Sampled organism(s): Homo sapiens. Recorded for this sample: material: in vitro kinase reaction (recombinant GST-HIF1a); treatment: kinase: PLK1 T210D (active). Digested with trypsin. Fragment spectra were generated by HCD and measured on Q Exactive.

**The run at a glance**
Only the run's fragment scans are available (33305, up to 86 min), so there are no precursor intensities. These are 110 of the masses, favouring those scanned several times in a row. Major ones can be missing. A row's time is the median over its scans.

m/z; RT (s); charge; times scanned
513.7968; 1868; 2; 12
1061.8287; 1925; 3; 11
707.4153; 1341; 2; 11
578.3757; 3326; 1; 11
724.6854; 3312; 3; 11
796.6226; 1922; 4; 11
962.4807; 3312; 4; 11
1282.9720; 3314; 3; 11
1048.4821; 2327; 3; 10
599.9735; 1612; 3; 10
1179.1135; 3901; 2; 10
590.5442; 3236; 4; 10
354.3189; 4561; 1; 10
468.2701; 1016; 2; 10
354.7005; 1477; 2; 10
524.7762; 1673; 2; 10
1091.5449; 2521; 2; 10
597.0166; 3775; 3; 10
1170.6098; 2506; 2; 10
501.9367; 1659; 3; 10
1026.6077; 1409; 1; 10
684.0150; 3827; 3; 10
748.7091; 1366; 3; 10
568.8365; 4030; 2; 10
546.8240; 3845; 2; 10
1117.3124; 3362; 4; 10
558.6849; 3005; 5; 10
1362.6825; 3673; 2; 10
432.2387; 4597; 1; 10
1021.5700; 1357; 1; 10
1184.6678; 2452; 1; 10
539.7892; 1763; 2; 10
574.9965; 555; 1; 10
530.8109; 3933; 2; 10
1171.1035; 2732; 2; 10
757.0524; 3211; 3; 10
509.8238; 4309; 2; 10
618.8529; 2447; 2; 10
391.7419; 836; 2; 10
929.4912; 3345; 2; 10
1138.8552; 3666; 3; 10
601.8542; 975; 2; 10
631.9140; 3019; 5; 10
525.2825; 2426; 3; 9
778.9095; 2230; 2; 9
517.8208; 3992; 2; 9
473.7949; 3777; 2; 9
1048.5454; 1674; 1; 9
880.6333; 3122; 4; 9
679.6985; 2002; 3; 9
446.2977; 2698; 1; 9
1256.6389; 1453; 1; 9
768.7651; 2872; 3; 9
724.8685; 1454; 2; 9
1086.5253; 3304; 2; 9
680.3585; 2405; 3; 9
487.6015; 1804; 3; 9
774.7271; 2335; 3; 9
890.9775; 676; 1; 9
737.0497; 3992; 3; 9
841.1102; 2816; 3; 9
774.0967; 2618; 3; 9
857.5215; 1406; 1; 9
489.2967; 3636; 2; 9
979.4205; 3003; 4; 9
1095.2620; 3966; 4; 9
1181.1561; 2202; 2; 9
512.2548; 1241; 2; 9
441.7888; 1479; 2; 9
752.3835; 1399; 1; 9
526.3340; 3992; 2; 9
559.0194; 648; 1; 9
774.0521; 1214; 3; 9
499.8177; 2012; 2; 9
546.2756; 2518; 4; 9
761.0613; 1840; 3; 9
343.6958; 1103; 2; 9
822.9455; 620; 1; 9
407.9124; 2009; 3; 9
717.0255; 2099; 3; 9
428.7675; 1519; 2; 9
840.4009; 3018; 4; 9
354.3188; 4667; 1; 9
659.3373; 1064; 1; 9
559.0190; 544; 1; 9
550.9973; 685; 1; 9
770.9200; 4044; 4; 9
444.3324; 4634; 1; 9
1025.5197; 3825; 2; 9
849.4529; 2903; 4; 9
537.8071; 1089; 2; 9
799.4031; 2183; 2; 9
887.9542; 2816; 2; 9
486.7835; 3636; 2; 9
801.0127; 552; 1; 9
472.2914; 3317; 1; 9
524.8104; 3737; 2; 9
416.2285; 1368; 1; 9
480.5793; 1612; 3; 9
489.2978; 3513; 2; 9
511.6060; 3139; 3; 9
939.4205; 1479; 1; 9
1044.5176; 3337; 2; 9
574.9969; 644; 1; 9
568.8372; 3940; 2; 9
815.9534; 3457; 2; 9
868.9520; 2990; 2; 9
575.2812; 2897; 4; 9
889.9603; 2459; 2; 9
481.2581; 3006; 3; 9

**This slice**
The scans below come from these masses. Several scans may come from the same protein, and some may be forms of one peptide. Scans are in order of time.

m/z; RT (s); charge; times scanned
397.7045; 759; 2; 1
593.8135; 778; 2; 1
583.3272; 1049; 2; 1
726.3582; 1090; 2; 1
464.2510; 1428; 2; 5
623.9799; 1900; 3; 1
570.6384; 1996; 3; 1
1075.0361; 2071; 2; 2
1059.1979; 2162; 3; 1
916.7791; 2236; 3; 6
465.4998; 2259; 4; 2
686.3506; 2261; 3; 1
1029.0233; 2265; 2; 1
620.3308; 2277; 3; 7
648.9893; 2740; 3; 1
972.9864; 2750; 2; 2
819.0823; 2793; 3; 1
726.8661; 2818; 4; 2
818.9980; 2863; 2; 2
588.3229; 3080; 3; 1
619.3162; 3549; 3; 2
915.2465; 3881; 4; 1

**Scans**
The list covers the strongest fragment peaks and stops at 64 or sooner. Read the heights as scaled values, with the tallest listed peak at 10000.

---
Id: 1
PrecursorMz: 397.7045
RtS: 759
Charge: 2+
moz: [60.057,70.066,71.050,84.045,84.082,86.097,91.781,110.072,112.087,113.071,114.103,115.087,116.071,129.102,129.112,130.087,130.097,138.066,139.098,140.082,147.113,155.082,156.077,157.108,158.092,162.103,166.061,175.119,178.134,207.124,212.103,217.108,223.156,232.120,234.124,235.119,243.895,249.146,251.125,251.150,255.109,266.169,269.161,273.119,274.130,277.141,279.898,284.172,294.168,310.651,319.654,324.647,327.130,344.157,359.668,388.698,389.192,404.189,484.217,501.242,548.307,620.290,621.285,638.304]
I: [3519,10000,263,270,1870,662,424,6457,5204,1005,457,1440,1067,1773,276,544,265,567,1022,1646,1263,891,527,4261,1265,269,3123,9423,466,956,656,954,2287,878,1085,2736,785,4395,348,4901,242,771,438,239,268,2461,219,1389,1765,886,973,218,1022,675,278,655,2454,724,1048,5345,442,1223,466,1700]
Best match: RHPGGDR
Match probability: 0.98
From: La-related protein 1 (LARP1, Q6PKG0)
Marked peaks:
70.066  imm. P
110.072  imm. H
112.087  imm. R-NH3
129.112  a1+
155.082  internal PG
157.108  y1-H2O+
158.092  y1-NH3+
175.119  y1+
207.124  internal HP-CO
212.103  internal PGG
235.119  internal HP
251.125  y5++
273.119  y2-NH3+
277.141  b2-NH3+
294.168  b2+
310.651  b6++
319.654  y6++
327.130  internal PGGD
388.698  p-H2O++
389.192  p-NH3++
404.189  y4+
484.217  y5-NH3+
501.242  y5+
620.290  b6+
638.304  y6+

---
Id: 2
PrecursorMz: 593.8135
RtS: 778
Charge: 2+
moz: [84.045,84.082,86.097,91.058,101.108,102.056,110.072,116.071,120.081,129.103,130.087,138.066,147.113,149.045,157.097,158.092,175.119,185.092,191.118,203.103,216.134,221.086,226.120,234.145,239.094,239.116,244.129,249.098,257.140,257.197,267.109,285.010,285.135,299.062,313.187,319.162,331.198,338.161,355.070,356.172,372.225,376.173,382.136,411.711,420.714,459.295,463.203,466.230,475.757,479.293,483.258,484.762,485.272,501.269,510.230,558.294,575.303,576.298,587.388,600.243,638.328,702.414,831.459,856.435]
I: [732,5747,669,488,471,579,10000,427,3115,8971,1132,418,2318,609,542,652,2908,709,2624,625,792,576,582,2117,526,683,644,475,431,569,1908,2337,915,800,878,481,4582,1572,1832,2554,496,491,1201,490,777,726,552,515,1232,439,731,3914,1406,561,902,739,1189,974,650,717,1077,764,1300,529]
Best match: AFHEDKKPSK
Match probability: 0.99
From: PALM2-AKAP2 fusion protein (PALM2AKAP2, Q9Y2D5)
Marked peaks:
84.045  imm. E-H2O
84.082  imm. K-NH3
101.108  imm. K
102.056  imm. E
110.072  imm. H
120.081  imm. F
129.103  y1-H2O+
130.087  y1-NH3+
147.113  y1+
157.097  internal PS-CO
185.092  internal PS
191.118  a2+
216.134  y2-H2O+
234.145  y2+
239.116  internal HE-CO
244.129  internal DK
249.098  internal HE-H2O
257.140  internal FH-CO
257.197  internal KK
267.109  internal HE
285.135  internal FH
313.187  y3-H2O+
331.198  y3+
338.161  b3-H2O+
356.172  b3+
372.225  internal DKK
382.136  internal HED
459.295  y4+
475.757  y8-H2O++
484.762  y8++
501.269  internal EDKK
510.230  internal HEDK
558.294  y9++
587.388  y5+
600.243  b5+
702.414  y6+
831.459  y7+
856.435  b7+

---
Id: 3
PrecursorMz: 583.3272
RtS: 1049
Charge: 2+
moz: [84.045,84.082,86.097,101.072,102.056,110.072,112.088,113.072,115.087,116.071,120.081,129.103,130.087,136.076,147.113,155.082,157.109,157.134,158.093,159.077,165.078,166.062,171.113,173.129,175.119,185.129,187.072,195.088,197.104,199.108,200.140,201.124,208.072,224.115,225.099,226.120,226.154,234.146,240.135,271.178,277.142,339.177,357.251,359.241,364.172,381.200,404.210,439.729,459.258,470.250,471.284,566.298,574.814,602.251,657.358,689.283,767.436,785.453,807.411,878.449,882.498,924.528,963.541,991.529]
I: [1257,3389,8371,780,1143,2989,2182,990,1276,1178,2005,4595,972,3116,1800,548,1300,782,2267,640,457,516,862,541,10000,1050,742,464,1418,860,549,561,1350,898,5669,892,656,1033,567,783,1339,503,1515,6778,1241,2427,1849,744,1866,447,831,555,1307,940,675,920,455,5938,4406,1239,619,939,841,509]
Best match: SHRPTLDALR
Match probability: 0.99
From: Spectrin beta chain, non-erythrocytic 2 (SPTBN2, O15020)
Marked peaks:
86.097  imm. L/I
110.072  imm. H
112.088  imm. R-NH3
157.109  y1-H2O+
157.134  internal AL-CO
158.093  y1-NH3+
159.077  internal DA-CO
171.113  internal PT-CO
175.119  y1+
185.129  internal AL
187.072  internal DA
197.104  a2+
199.108  internal PT
225.099  b2+
271.178  y2-NH3+
359.241  y3+
364.172  b3-NH3+
381.200  b3+
404.210  b7++
439.729  b8++
471.284  y8++
574.814  p-NH3++
767.436  y7-H2O+
785.453  y7+
807.411  b7+
878.449  b8+
924.528  y8-NH3+
963.541  a9+
991.529  b9+

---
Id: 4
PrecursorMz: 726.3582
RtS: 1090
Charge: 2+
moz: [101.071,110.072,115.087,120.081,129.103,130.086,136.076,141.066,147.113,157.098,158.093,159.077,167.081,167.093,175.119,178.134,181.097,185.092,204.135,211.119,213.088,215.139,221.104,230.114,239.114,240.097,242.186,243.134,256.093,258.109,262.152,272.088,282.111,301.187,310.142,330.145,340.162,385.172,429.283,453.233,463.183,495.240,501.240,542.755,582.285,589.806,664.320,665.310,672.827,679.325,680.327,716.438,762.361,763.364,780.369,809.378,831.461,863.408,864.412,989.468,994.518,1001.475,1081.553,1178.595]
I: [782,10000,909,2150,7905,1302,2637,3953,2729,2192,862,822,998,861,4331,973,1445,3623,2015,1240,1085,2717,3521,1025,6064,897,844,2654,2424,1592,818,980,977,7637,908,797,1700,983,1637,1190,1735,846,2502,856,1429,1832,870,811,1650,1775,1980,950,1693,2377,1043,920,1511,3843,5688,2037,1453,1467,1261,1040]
Best match: GTDPSYDSSLKPGK
Match probability: 0.99
From: Roquin-1 (RC3H1, Q5TC82)
Marked peaks:
129.103  y1-H2O+
130.086  y1-NH3+
136.076  imm. Y
141.066  b2-H2O+
147.113  y1+
159.077  b2+
204.135  y2+
256.093  b3-H2O+
301.187  y3+
429.283  y4+
463.183  internal DPSY
589.806  y11++
716.438  y7+
831.461  y8+
994.518  y9+
1081.553  y10+
1178.595  y11+

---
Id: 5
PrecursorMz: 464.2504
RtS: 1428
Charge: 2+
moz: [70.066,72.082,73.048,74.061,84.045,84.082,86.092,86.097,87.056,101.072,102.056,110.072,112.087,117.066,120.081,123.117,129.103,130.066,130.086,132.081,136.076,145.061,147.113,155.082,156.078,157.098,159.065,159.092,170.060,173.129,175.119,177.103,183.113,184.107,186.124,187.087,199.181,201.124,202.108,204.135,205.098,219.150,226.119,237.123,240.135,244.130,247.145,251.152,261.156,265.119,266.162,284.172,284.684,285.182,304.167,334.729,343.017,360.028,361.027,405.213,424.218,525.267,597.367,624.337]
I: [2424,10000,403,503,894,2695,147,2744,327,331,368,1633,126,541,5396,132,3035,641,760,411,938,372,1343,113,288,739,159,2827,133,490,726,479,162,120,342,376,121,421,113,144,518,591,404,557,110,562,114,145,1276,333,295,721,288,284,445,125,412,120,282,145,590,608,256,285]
Best match: VGFVTYNK
Match probability: 0.99
From: Protein transport protein Sec24C (SEC24C, P53992)
Marked peaks:
72.082  imm. V
74.061  imm. T
84.082  imm. K-NH3
87.056  imm. N
120.081  imm. F
129.103  a2+
130.086  y1-NH3+
136.076  imm. Y
147.113  y1+
157.098  b2+
173.129  internal VT-CO
177.103  internal GF-CO
183.113  internal VT-H2O
201.124  internal VT
205.098  internal GF
219.150  internal FV-CO
237.123  internal TY-CO
244.130  y2-NH3+
247.145  internal FV
261.156  y2+
265.119  internal TY
304.167  b3+
405.213  internal GFVT
424.218  y3+
525.267  y4+
624.337  y5+

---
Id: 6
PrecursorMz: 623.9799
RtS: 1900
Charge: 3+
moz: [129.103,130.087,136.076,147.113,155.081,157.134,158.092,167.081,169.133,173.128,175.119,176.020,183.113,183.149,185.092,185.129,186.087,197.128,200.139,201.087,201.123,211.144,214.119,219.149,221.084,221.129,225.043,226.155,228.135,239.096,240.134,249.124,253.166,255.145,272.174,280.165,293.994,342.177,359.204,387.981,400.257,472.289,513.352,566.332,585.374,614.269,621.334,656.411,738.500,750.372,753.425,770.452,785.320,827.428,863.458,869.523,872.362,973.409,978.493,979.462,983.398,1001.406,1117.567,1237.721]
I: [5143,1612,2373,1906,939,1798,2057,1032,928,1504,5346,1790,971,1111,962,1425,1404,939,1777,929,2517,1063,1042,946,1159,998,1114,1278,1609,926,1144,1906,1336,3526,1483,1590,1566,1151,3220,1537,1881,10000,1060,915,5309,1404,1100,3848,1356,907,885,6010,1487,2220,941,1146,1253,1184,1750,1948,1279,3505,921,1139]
Best match: SGQGFHGNSEVNAILSPR
Match probability: 0.99
From: Pumilio homolog 2 (PUM2, Q8TB72)
Marked peaks:
157.134  internal AI-CO
158.092  y1-NH3+
167.081  internal SP-H2O
173.128  internal LS-CO
175.119  y1+
183.113  internal LS-H2O
185.092  internal SP
185.129  internal AI
186.087  internal GQ
201.123  internal LS
214.119  internal VN
228.135  y4-NH3++
255.145  y2-NH3+
272.174  y2+
342.177  y3-NH3+
359.204  y3+
472.289  y4+
585.374  y5+
614.269  b6+
656.411  y6+
753.425  y7-NH3+
770.452  y7+
869.523  y8+
872.362  b9+
973.409  a10+
983.398  b10-H2O+
1001.406  b10+

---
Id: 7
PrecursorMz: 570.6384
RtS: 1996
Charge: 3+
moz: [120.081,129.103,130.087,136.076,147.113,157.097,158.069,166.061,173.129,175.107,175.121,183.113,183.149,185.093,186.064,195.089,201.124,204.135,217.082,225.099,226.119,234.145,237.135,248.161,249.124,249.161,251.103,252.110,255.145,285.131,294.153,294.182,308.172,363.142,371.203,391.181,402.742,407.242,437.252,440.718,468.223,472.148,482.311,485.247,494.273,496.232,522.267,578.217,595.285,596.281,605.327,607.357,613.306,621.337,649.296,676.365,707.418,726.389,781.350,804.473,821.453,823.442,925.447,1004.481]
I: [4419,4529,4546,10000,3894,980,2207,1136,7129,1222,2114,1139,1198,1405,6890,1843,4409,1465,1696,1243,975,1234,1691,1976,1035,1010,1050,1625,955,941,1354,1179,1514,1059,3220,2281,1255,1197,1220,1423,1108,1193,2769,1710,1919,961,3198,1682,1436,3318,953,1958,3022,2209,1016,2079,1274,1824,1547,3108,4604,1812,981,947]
Best match: TVVHGLVDYIQNHSK
Match probability: 0.99
From: Roquin-1 (RC3H1, Q5TC82)
Marked peaks:
129.103  y1-H2O+
130.087  y1-NH3+
136.076  imm. Y
147.113  y1+
173.129  a2+
183.113  b2-H2O+
195.089  internal HG
201.124  b2+
225.099  internal HS
234.145  y2+
237.135  internal VH
252.110  internal NH
308.172  internal HGL
371.203  y3+
407.242  internal VHGL
437.252  b4+
468.223  y4-NH3+
485.247  y4+
494.273  b5+
596.281  y5-NH3+
607.357  b6+
613.306  y5+
726.389  y6+
821.453  b8+
1004.481  y8+

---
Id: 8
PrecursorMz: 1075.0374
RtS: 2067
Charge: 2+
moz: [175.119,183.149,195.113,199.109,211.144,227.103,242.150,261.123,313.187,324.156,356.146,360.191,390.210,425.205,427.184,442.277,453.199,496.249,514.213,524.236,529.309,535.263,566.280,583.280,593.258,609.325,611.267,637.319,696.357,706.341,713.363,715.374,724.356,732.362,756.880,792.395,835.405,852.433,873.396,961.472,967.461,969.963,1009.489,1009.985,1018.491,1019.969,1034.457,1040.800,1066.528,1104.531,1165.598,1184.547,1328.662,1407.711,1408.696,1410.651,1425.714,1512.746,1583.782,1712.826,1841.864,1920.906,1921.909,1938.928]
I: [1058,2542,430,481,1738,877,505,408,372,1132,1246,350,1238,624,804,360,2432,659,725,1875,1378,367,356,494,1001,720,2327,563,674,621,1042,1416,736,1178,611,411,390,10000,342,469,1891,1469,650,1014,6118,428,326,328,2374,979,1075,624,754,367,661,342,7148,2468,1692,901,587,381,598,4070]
Best match: LPPEEASPYVVDHGESGPLR
Match probability: 0.99
From: Protein transport protein Sec24C (SEC24C, P53992)
Marked peaks:
175.119  y1+
183.149  a2+
195.113  internal PP
199.109  internal PE-CO
211.144  b2+
227.103  internal PE
261.123  internal PY
324.156  internal PPE
356.146  internal PEE
360.191  internal PYV
427.184  internal PEEA
442.277  y4+
453.199  internal PPEE
514.213  internal PEEAS
524.236  internal PPEEA
529.309  y5+
566.280  b5+
609.325  a6+
611.267  internal PPEEAS
637.319  b6+
696.357  a7+
706.341  b7-H2O+
713.363  y13++
715.374  y7+
724.356  b7+
756.880  y14++
792.395  y15++
835.405  y8-NH3+
852.433  y8+
967.461  y9+
969.963  y18++
1009.489  y19-H2O++
1009.985  y19-NH3++
1018.491  y19++
1066.528  y10+
1165.598  y11+
1328.662  y12+
1407.711  y13-H2O+
1408.696  y13-NH3+
1425.714  y13+
1512.746  y14+
1583.782  y15+
1712.826  y16+
1841.864  y17+
1920.906  y18-H2O+
1921.909  y18-NH3+
1938.928  y18+

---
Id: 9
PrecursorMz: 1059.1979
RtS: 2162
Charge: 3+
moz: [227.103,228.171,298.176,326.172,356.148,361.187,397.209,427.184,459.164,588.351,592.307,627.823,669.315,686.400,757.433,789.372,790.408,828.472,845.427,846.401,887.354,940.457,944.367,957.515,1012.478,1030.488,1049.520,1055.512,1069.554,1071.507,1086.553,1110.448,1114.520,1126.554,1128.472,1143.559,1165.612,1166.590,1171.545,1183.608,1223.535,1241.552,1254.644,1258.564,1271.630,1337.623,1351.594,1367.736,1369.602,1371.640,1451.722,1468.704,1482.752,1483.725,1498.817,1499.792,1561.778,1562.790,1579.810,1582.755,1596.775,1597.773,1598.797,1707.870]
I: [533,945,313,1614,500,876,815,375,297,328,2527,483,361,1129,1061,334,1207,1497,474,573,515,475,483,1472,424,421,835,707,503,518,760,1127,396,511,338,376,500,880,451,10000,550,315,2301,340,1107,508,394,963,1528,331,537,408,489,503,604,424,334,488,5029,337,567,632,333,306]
Best match: VKPPPS(+79.97)PTTEGPSLQPDLAPEEAAGTQRPK
Match probability: 0.80
Could also be: VKPPPSPT(+79.97)TEGPSLQPDLAPEEAAGTQRPK - 0.05; VKPPPSPTT(+79.97)EGPSLQPDLAPEEAAGTQRPK - 0.05
From: PALM2-AKAP2 fusion protein (PALM2AKAP2, Q9Y2D5)
Marked peaks (first sequence):
227.103  internal PE
228.171  b2+
298.176  internal PSL
326.172  internal PDL
356.148  internal PEE
397.209  internal PDLA
427.184  internal APEE
459.164  internal PPPS(+79.97)
588.351  b6-H3PO4+
592.307  y11++
627.823  y12++
669.315  b13-H2O++
686.400  y6+
757.433  y7+
790.408  y15++
828.472  y8+
845.427  y16-H2O++
957.515  y9+
1086.553  y10+
1114.520  b10+
1165.612  y11-H2O+
1166.590  y11-NH3+
1171.545  b11+
1183.608  y11+
1254.644  y12+
1337.623  b13-H2O+
1367.736  y13+
1468.704  b14+
1482.752  y14+
1561.778  y15-H2O+
1562.790  y15-NH3+
1579.810  y15+
1596.775  b15+
1597.773  b15+ isotope
1707.870  y16+

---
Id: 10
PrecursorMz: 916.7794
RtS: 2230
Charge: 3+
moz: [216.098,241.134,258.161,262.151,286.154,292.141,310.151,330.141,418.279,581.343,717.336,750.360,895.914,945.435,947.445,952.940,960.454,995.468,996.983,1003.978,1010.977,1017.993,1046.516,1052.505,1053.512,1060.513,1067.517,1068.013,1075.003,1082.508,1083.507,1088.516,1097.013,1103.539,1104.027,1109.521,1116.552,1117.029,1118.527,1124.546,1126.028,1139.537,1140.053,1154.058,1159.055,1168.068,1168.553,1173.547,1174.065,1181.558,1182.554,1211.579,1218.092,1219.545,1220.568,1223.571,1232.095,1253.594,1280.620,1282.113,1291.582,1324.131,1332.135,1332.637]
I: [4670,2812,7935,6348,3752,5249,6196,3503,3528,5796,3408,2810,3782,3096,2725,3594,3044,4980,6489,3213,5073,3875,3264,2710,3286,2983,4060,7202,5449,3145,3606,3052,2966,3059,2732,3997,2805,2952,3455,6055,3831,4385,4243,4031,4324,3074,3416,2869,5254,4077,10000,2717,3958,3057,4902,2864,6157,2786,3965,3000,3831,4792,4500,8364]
Best match: no peptide assigned

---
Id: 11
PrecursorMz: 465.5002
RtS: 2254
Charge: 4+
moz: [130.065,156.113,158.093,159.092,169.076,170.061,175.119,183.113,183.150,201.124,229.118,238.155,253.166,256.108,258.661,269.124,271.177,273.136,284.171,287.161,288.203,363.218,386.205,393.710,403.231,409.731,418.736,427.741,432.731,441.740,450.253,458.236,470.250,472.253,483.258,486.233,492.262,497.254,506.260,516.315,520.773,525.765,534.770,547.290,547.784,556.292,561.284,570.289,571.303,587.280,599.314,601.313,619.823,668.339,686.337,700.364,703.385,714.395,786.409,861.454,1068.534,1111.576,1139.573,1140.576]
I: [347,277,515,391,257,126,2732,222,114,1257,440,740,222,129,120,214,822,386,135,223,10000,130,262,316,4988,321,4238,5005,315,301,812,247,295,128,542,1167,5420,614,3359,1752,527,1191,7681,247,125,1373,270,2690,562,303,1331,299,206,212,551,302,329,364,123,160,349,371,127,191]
Best match: YNPAVIQPPMIAEFIR
Match probability: 0.55
Could also be: none of these - 0.45
From: Copper-transporting ATPase 1 (ATP7A, Q04656), if the peptide is right
Marked peaks:
158.093  y1-NH3+
175.119  y1+
271.177  y2-NH3+
288.203  y2+
547.290  y4-NH3+
601.313  y10++
786.409  b7+
861.454  y7-H2O+
1111.576  b10+

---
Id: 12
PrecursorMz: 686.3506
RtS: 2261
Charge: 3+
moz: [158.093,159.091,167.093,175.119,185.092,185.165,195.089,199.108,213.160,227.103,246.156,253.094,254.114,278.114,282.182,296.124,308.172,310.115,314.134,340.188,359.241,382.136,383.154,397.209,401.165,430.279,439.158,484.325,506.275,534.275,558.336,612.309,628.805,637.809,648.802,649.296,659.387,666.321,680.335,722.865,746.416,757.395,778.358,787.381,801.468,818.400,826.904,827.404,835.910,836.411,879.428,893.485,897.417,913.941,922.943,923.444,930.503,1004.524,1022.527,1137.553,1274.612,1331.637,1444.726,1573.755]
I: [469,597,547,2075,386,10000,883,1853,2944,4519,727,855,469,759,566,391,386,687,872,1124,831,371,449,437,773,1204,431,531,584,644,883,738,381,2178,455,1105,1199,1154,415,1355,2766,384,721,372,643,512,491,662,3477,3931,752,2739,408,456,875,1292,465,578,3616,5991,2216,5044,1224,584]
Best match: LVSSPELGHDEFSTQALAR
Match probability: 0.99
From: Spectrin beta chain, non-erythrocytic 2 (SPTBN2, O15020)
Marked peaks:
158.093  y1-NH3+
167.093  internal GH-CO
175.119  y1+
185.092  internal SP
185.165  a2+
195.089  internal GH
199.108  internal PE-CO
213.160  b2+
227.103  internal PE
246.156  y2+
253.094  internal HD
282.182  b3-H2O+
296.124  internal SPE-H2O
308.172  internal LGH
310.115  internal GHD
314.134  internal SPE
340.188  internal PEL
359.241  y3+
382.136  internal HDE
397.209  internal PELG
401.165  internal SSPE
430.279  y4+
439.158  internal GHDE
558.336  y5+
628.805  y11-H2O++
637.809  y11++
649.296  internal PELGHD
659.387  y6+
666.321  y12++
722.865  y13++
746.416  y7+
787.381  y14++
826.904  y15-H2O++
827.404  y15-NH3++
835.910  y15++
836.411  y15++ isotope
879.428  y16++
893.485  y8+
913.941  y17-H2O++
922.943  y17++
923.444  y17++ isotope
1004.524  y9-H2O+
1022.527  y9+
1137.553  y10+
1274.612  y11+
1331.637  y12+
1444.726  y13+
1573.755  y14+

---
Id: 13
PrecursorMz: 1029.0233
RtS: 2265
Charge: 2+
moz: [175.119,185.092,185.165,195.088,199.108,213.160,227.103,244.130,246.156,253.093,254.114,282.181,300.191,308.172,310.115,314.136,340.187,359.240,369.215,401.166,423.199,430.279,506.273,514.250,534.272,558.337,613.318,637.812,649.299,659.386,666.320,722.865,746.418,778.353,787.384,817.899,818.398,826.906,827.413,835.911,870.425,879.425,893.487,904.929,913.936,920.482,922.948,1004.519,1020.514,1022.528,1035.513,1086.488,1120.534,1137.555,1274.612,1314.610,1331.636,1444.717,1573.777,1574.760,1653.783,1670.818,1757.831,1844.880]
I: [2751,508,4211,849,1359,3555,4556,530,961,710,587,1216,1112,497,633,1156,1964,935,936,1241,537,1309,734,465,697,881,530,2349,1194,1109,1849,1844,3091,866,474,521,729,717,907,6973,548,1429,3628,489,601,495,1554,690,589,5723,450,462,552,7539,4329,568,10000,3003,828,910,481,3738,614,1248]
The same neutral mass as scan 12, in a different charge state and at about the same time. Shared peaks include that scan's y12++, y13+, y13++, y14+, y14++, y15++, y16++ and y17++.
Best match: LVSSPELGHDEFSTQALAR
Match probability: 0.99
From: Spectrin beta chain, non-erythrocytic 2 (SPTBN2, O15020)
Marked peaks:
175.119  y1+
185.092  internal SP
185.165  a2+
195.088  internal GH
199.108  internal PE-CO
213.160  b2+
227.103  internal PE
246.156  y2+
253.093  internal HD
282.181  b3-H2O+
300.191  b3+
308.172  internal LGH
310.115  internal GHD
314.136  internal SPE
340.187  internal PEL
359.240  y3+
369.215  b4-H2O+
401.166  internal SSPE
423.199  internal LGHD
430.279  y4+
558.337  y5+
613.318  b6+
637.812  y11++
649.299  internal PELGHD
659.386  y6+
666.320  y12++
722.865  y13++
746.418  y7+
787.384  y14++
826.906  y15-H2O++
827.413  y15-H2O++ isotope
835.911  y15++
870.425  y16-H2O++
879.425  y16++
893.487  y8+
913.936  y17-H2O++
920.482  b9+
922.948  y17++
1004.519  y9-H2O+
1020.514  p-NH3++
1022.528  y9+
1035.513  b10+
1120.534  y10-NH3+
1137.555  y10+
1274.612  y11+
1314.610  y12-NH3+
1331.636  y12+
1444.717  y13+
1573.777  y14+
1653.783  y15-NH3+
1670.818  y15+
1757.831  y16+
1844.880  y17+

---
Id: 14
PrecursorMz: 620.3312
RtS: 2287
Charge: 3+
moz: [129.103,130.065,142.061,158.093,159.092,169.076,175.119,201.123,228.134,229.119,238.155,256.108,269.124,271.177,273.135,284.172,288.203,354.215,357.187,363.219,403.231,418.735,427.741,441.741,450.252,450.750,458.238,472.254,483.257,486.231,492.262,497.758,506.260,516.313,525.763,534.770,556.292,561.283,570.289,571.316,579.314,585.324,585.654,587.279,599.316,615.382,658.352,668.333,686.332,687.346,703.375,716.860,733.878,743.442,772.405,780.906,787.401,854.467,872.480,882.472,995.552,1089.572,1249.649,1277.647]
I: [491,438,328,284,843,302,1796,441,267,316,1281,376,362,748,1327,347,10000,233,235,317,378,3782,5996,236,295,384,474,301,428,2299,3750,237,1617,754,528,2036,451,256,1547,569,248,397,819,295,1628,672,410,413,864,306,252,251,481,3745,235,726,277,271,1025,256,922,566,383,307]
Best match: YNPAVIQPPMIAEFIR
Match probability: 0.45
Could also be: TPHLGQARRIPC(+57.02)APER - 0.10; none of these - 0.45
From: Copper-transporting ATPase 1 (ATP7A, Q04656), if the peptide is right
Marked peaks (first sequence):
158.093  y1-NH3+
175.119  y1+
271.177  y2-NH3+
288.203  y2+
658.352  b6+
1277.647  b12-H2O+

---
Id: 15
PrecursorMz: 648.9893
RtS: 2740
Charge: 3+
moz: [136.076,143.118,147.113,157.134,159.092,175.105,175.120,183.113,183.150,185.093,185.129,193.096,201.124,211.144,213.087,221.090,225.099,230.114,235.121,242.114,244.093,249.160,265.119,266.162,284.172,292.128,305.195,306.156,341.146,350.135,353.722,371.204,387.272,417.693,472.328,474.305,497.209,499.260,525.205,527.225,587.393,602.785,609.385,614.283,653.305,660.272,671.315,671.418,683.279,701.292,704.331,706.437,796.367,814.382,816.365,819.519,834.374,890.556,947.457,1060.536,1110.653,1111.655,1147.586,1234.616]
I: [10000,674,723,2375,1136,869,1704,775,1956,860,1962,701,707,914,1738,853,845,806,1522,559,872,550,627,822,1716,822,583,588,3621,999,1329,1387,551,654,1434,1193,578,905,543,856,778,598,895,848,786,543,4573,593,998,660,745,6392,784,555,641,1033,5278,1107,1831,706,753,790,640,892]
Best match: IAPDQWSSLLYGDQSHK
Match probability: 0.99
From: Roquin-1 (RC3H1, Q5TC82)
Marked peaks:
136.076  imm. Y
147.113  y1+
157.134  a2+
159.092  imm. W
183.113  internal SL-H2O
185.093  internal PD-CO
185.129  b2+
201.124  internal SL
213.087  internal PD
225.099  internal SH
244.093  internal DQ
266.162  y2-H2O+
284.172  y2+
341.146  internal PDQ
371.204  y3+
417.693  y7++
499.260  y4+
527.225  internal PDQW
614.283  y5+
653.305  y6-H2O+
671.315  y6+
701.292  internal PDQWSS
816.365  y7-H2O+
834.374  y7+
947.457  y8+
1060.536  y9+
1147.586  y10+
1234.616  y11+

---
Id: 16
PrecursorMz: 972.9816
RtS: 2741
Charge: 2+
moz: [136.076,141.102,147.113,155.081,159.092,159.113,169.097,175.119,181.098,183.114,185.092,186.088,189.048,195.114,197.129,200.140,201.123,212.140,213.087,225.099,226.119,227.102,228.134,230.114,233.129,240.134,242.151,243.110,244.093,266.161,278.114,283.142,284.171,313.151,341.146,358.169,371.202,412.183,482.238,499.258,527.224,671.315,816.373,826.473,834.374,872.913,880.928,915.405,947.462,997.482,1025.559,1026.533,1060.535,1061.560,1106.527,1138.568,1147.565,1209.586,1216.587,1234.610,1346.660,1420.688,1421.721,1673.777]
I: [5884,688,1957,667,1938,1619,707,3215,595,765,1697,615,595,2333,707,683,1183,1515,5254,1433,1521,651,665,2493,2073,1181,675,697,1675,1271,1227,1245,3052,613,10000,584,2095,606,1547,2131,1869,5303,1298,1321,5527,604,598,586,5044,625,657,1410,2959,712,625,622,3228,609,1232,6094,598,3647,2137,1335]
The same neutral mass as scan 15, in a different charge state and at about the same time. Recurring here: that scan's y3+, y4+, y6+, y7+, y8+, y9+, y10+ and y11+.
Best match: IAPDQWSSLLYGDQSHK
Match probability: 0.99
From: Roquin-1 (RC3H1, Q5TC82)
Marked peaks:
136.076  imm. Y
141.102  internal AP-CO
147.113  y1+
159.092  imm. W
169.097  internal AP
183.114  internal SL-H2O
185.092  internal PD-CO
201.123  internal SL
213.087  internal PD
225.099  internal SH
244.093  internal DQ
266.161  y2-H2O+
284.171  y2+
341.146  internal PDQ
371.202  y3+
412.183  internal APDQ
482.238  y4-NH3+
499.258  y4+
527.224  internal PDQW
671.315  y6+
816.373  y7-H2O+
834.374  y7+
880.928  y15++
947.462  y8+
1060.535  y9+
1147.565  y10+
1216.587  y11-H2O+
1234.610  y11+
1420.688  y12+

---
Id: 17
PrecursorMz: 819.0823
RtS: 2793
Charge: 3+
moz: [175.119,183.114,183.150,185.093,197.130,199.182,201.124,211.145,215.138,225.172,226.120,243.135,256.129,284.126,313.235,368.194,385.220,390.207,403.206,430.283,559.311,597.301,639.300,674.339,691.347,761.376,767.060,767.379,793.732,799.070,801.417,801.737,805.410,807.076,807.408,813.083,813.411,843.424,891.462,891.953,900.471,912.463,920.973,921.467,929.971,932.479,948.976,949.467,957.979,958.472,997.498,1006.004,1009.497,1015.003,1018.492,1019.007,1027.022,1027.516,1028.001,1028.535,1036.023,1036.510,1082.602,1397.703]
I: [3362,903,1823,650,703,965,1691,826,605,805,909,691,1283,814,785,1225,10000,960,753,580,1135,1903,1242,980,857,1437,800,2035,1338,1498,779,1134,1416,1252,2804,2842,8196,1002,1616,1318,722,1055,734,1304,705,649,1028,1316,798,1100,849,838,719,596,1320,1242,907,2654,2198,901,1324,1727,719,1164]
Best match: RLDPDAIPSPIQVIEDDRNNR plus a sodium ion in place of a proton (+21.982 Da), site not determined
Match probability: 0.40
Could also be: none of these - 0.60
From: Protein transport protein Sec24C (SEC24C, P53992), if the peptide is right
Marked peaks:
175.119  y1+
183.150  internal IP-CO
185.093  internal PS
211.145  internal IP
284.126  internal PDA
368.194  b3-NH3+
385.220  b3+
403.206  y3+
559.311  y4+
597.301  b5+
674.339  y5+
813.083  p-H2O+++
813.411  p-NH3+++
891.462  b16++
920.973  y16-H2O++
921.467  y16-NH3++
929.971  y16++
948.976  b17++
1027.022  b18++
1027.516  y18-NH3++
1036.023  y18++

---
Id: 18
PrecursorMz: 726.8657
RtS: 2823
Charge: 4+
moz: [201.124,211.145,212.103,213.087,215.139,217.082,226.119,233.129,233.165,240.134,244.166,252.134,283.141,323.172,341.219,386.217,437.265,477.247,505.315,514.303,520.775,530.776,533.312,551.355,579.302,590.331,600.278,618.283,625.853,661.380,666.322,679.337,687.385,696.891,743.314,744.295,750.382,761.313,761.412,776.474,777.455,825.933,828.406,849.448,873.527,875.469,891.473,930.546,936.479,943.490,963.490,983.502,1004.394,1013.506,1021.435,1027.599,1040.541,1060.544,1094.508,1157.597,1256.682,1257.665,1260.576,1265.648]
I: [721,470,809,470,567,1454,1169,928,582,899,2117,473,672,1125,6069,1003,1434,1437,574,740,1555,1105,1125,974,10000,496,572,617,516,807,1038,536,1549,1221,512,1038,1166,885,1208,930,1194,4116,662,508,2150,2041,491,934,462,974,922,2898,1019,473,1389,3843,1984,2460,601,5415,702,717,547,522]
Best match: GPQSNYGGPYPAAPTFGSQPGPPQPLPPK
Match probability: 0.90
From: Protein transport protein Sec24C (SEC24C, P53992)
Marked peaks:
212.103  internal GGP
240.134  internal PAA
244.166  y2+
252.134  internal PGP
283.141  b3+
323.172  internal PPQ
341.219  y3+
437.265  y8++
477.247  internal PGPPQ
514.303  y10++
533.312  internal PPQPL
551.355  y5+
743.314  b8-H2O+
744.295  b8-NH3+
761.313  b8+
776.474  y7+
849.448  y17-H2O++
873.527  y8+
930.546  y9+
1021.435  b10+
1027.599  y10+
1260.576  b13+

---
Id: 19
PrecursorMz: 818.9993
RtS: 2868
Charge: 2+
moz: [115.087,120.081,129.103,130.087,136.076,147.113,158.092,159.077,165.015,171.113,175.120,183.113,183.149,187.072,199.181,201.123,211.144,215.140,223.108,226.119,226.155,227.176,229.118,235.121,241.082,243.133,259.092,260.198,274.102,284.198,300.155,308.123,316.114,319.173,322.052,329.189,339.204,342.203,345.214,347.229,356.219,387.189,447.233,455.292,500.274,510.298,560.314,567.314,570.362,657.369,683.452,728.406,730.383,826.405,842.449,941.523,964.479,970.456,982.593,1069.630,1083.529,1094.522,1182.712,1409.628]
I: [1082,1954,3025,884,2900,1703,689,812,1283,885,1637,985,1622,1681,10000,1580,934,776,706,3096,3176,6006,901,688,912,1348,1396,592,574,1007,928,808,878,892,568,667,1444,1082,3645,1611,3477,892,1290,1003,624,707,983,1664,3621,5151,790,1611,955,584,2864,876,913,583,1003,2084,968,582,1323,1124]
Best match: LLEVLSGEILPKPTK
Match probability: 0.99
From: Spectrin beta chain, non-erythrocytic 2 (SPTBN2, O15020)
Marked peaks:
129.103  y1-H2O+
130.087  y1-NH3+
147.113  y1+
199.181  a2+
227.176  b2+
274.102  internal SGE
300.155  internal GEI
342.203  internal LEV
345.214  y3+
356.219  b3+
387.189  internal LSGE
455.292  b4+
570.362  y5+
683.452  y6+
982.593  y9+
1069.630  y10+
1182.712  y11+

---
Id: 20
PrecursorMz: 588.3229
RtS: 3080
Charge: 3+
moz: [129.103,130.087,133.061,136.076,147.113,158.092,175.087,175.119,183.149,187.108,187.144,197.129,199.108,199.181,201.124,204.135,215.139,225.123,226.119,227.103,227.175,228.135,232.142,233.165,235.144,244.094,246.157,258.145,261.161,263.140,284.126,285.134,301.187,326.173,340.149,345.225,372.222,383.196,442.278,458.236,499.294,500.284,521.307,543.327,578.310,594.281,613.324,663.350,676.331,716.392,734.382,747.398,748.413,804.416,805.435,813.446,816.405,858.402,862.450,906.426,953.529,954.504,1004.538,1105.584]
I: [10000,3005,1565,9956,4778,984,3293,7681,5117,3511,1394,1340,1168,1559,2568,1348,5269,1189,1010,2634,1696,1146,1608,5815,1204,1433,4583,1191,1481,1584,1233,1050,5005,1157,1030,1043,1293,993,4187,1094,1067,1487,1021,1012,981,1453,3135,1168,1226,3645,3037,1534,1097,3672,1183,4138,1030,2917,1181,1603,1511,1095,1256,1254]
Best match: LFLFHTSLPIAEAPGK, carrying a sodium ion in place of a proton (+21.982 Da) at an undetermined site
Match probability: 0.90
From: Protein transport protein Sec24C (SEC24C, P53992)
Marked peaks:
129.103  y1-H2O+
130.087  y1-NH3+
147.113  y1+
187.108  y2-NH3+
204.135  y2+
226.119  internal APG
233.165  a2+
261.161  b2+
301.187  y3+
372.222  y4+
521.307  b4+
594.281  y6+
613.324  y12-NH3++
804.416  y8+
1004.538  y10+
1105.584  y11+

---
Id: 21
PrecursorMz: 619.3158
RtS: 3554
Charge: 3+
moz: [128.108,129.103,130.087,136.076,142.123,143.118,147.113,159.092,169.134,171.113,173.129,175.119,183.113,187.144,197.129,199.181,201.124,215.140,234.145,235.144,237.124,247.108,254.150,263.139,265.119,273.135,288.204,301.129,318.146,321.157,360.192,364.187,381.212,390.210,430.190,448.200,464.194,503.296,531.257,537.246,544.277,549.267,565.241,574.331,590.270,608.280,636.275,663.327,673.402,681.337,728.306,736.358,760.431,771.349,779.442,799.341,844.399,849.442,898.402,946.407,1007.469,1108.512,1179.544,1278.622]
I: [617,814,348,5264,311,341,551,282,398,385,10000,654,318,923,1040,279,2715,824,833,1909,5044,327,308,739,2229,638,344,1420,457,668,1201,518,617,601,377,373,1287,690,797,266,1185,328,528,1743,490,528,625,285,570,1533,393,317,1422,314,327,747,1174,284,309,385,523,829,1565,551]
Best match: SIITYVATYYHYFSK
Match probability: 0.99
From: Spectrin beta chain, non-erythrocytic 2 (SPTBN2, O15020)
Marked peaks:
129.103  y1-H2O+
130.087  y1-NH3+
136.076  imm. Y
143.118  internal VA-CO
147.113  y1+
171.113  internal VA
173.129  a2+
183.113  b2-H2O+
187.144  internal IT-CO
197.129  internal IT-H2O
201.124  b2+
215.140  internal IT
234.145  y2+
235.144  internal YV-CO
237.124  internal TY-CO
247.108  internal TY-H2O
263.139  internal YV
265.119  internal TY
273.135  internal YH-CO
301.129  internal YH
364.187  y3-NH3+
381.212  y3+
448.200  internal HYF
464.194  internal YYH
544.277  y4+
565.241  internal TYYH
663.327  y5-H2O+
681.337  y5+
844.399  y6+
1007.469  y7+
1108.512  y8+
1179.544  y9+
1278.622  y10+

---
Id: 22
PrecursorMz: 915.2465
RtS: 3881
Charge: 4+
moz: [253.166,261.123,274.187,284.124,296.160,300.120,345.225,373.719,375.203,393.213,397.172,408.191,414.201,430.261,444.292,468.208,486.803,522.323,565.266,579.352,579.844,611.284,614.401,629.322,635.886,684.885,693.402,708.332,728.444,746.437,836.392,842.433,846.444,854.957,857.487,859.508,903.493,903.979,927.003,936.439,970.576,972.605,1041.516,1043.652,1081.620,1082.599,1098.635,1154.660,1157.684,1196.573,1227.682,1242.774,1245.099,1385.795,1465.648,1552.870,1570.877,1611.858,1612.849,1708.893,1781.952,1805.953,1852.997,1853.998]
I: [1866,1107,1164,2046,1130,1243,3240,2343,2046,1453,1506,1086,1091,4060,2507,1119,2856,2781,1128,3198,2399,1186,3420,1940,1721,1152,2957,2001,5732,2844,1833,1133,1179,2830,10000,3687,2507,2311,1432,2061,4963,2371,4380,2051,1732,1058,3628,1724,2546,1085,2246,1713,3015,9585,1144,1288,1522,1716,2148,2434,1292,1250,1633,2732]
Best match: LRPHLELLANIDPSPDAPPPTWEQLENGLVAVR
Match probability: 0.99
From: Roquin-1 (RC3H1, Q5TC82)
Marked peaks:
253.166  b2-NH3+
274.187  y2+
284.124  internal PDA
296.160  internal PPT
300.120  internal DPS
345.225  y3+
373.719  b6++
393.213  internal PPPT
397.172  internal DPSP
414.201  internal ANID
430.261  b7++
444.292  y4+
468.208  internal PSPDA
486.803  b8++
522.323  b9++
565.266  internal PSPDAP
579.352  b10++
611.284  internal PPTWE
614.401  y6+
635.886  b11++
684.885  b12-NH3++
693.402  b12++
728.444  y7+
746.437  b6+
846.444  y15-NH3++
854.957  y15++
857.487  y8+
859.508  b7+
903.493  y16++
927.003  b17++
970.576  y9+
972.605  b8+
1043.652  b9+
1081.620  y10-NH3+
1098.635  y10+
1157.684  b10+
1227.682  y11+
1385.795  b12+
1552.870  b14-NH3+
1611.858  y14+
1612.849  y14+ isotope
1708.893  y15+
1781.952  b16+
1805.953  y16+
1852.997  b17+
1853.998  b17+ isotope

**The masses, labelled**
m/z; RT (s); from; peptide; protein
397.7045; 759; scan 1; RHPGGDR; LARP1
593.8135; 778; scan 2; AFHEDKKPSK; PALM2AKAP2
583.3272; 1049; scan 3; SHRPTLDALR; SPTBN2
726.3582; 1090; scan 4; GTDPSYDSSLKPGK; RC3H1
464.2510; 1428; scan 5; VGFVTYNK; SEC24C
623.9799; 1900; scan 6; SGQGFHGNSEVNAILSPR; PUM2
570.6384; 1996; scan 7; TVVHGLVDYIQNHSK; RC3H1
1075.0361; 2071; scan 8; LPPEEASPYVVDHGESGPLR; SEC24C
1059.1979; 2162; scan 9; VKPPPS(+79.97)PTTEGPSLQPDLAPEEAAGTQRPK (site uncertain); PALM2AKAP2
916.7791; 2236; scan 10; unlabelled; -
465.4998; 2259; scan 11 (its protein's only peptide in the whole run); YNPAVIQPPMIAEFIR (uncertain); ATP7A, if the peptide is right (rests on one peptide)
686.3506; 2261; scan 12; LVSSPELGHDEFSTQALAR; SPTBN2
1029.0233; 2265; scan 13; LVSSPELGHDEFSTQALAR; SPTBN2
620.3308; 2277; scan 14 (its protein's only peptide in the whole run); YNPAVIQPPMIAEFIR (only a guess); ATP7A, if the peptide is right (rests on one peptide)
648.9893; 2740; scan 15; IAPDQWSSLLYGDQSHK; RC3H1
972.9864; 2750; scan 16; IAPDQWSSLLYGDQSHK; RC3H1
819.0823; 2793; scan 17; RLDPDAIPSPIQVIEDDRNNR + a sodium ion in place of a proton (+21.982 Da) (site open) (only a guess); SEC24C, if the peptide is right
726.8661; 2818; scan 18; GPQSNYGGPYPAAPTFGSQPGPPQPLPPK; SEC24C
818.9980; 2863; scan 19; LLEVLSGEILPKPTK; SPTBN2
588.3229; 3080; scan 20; LFLFHTSLPIAEAPGK + a sodium ion in place of a proton (+21.982 Da) (site open); SEC24C
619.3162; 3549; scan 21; SIITYVATYYHYFSK; SPTBN2
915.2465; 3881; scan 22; LRPHLELLANIDPSPDAPPPTWEQLENGLVAVR; RC3H1

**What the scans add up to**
- Scans 2 and 9: 2 peptides of PALM2-AKAP2 fusion protein (PALM2AKAP2, Q9Y2D5). These scans cover residues 414-423 and 1004-1033 of its 1103 residues.
- Scans 3, 12, 13, 19 and 21: 4 peptides of Spectrin beta chain, non-erythrocytic 2 (SPTBN2, O15020). These scans cover residues 94-108, 268-282, 769-787 and 798-807 of its 2390 residues.
- Scans 4, 7, 15, 16 and 22: 4 peptides of Roquin-1 (RC3H1, Q5TC82). These scans cover residues 298-314, 353-400 and 511-524 of its 1133 residues.
- Scans 5, 8, 18 and 20: 4 peptides of Protein transport protein Sec24C (SEC24C, P53992). These scans cover residues 291-319, 405-424, 547-554 and 639-654 of its 1094 residues. Scan 17 may belong here too.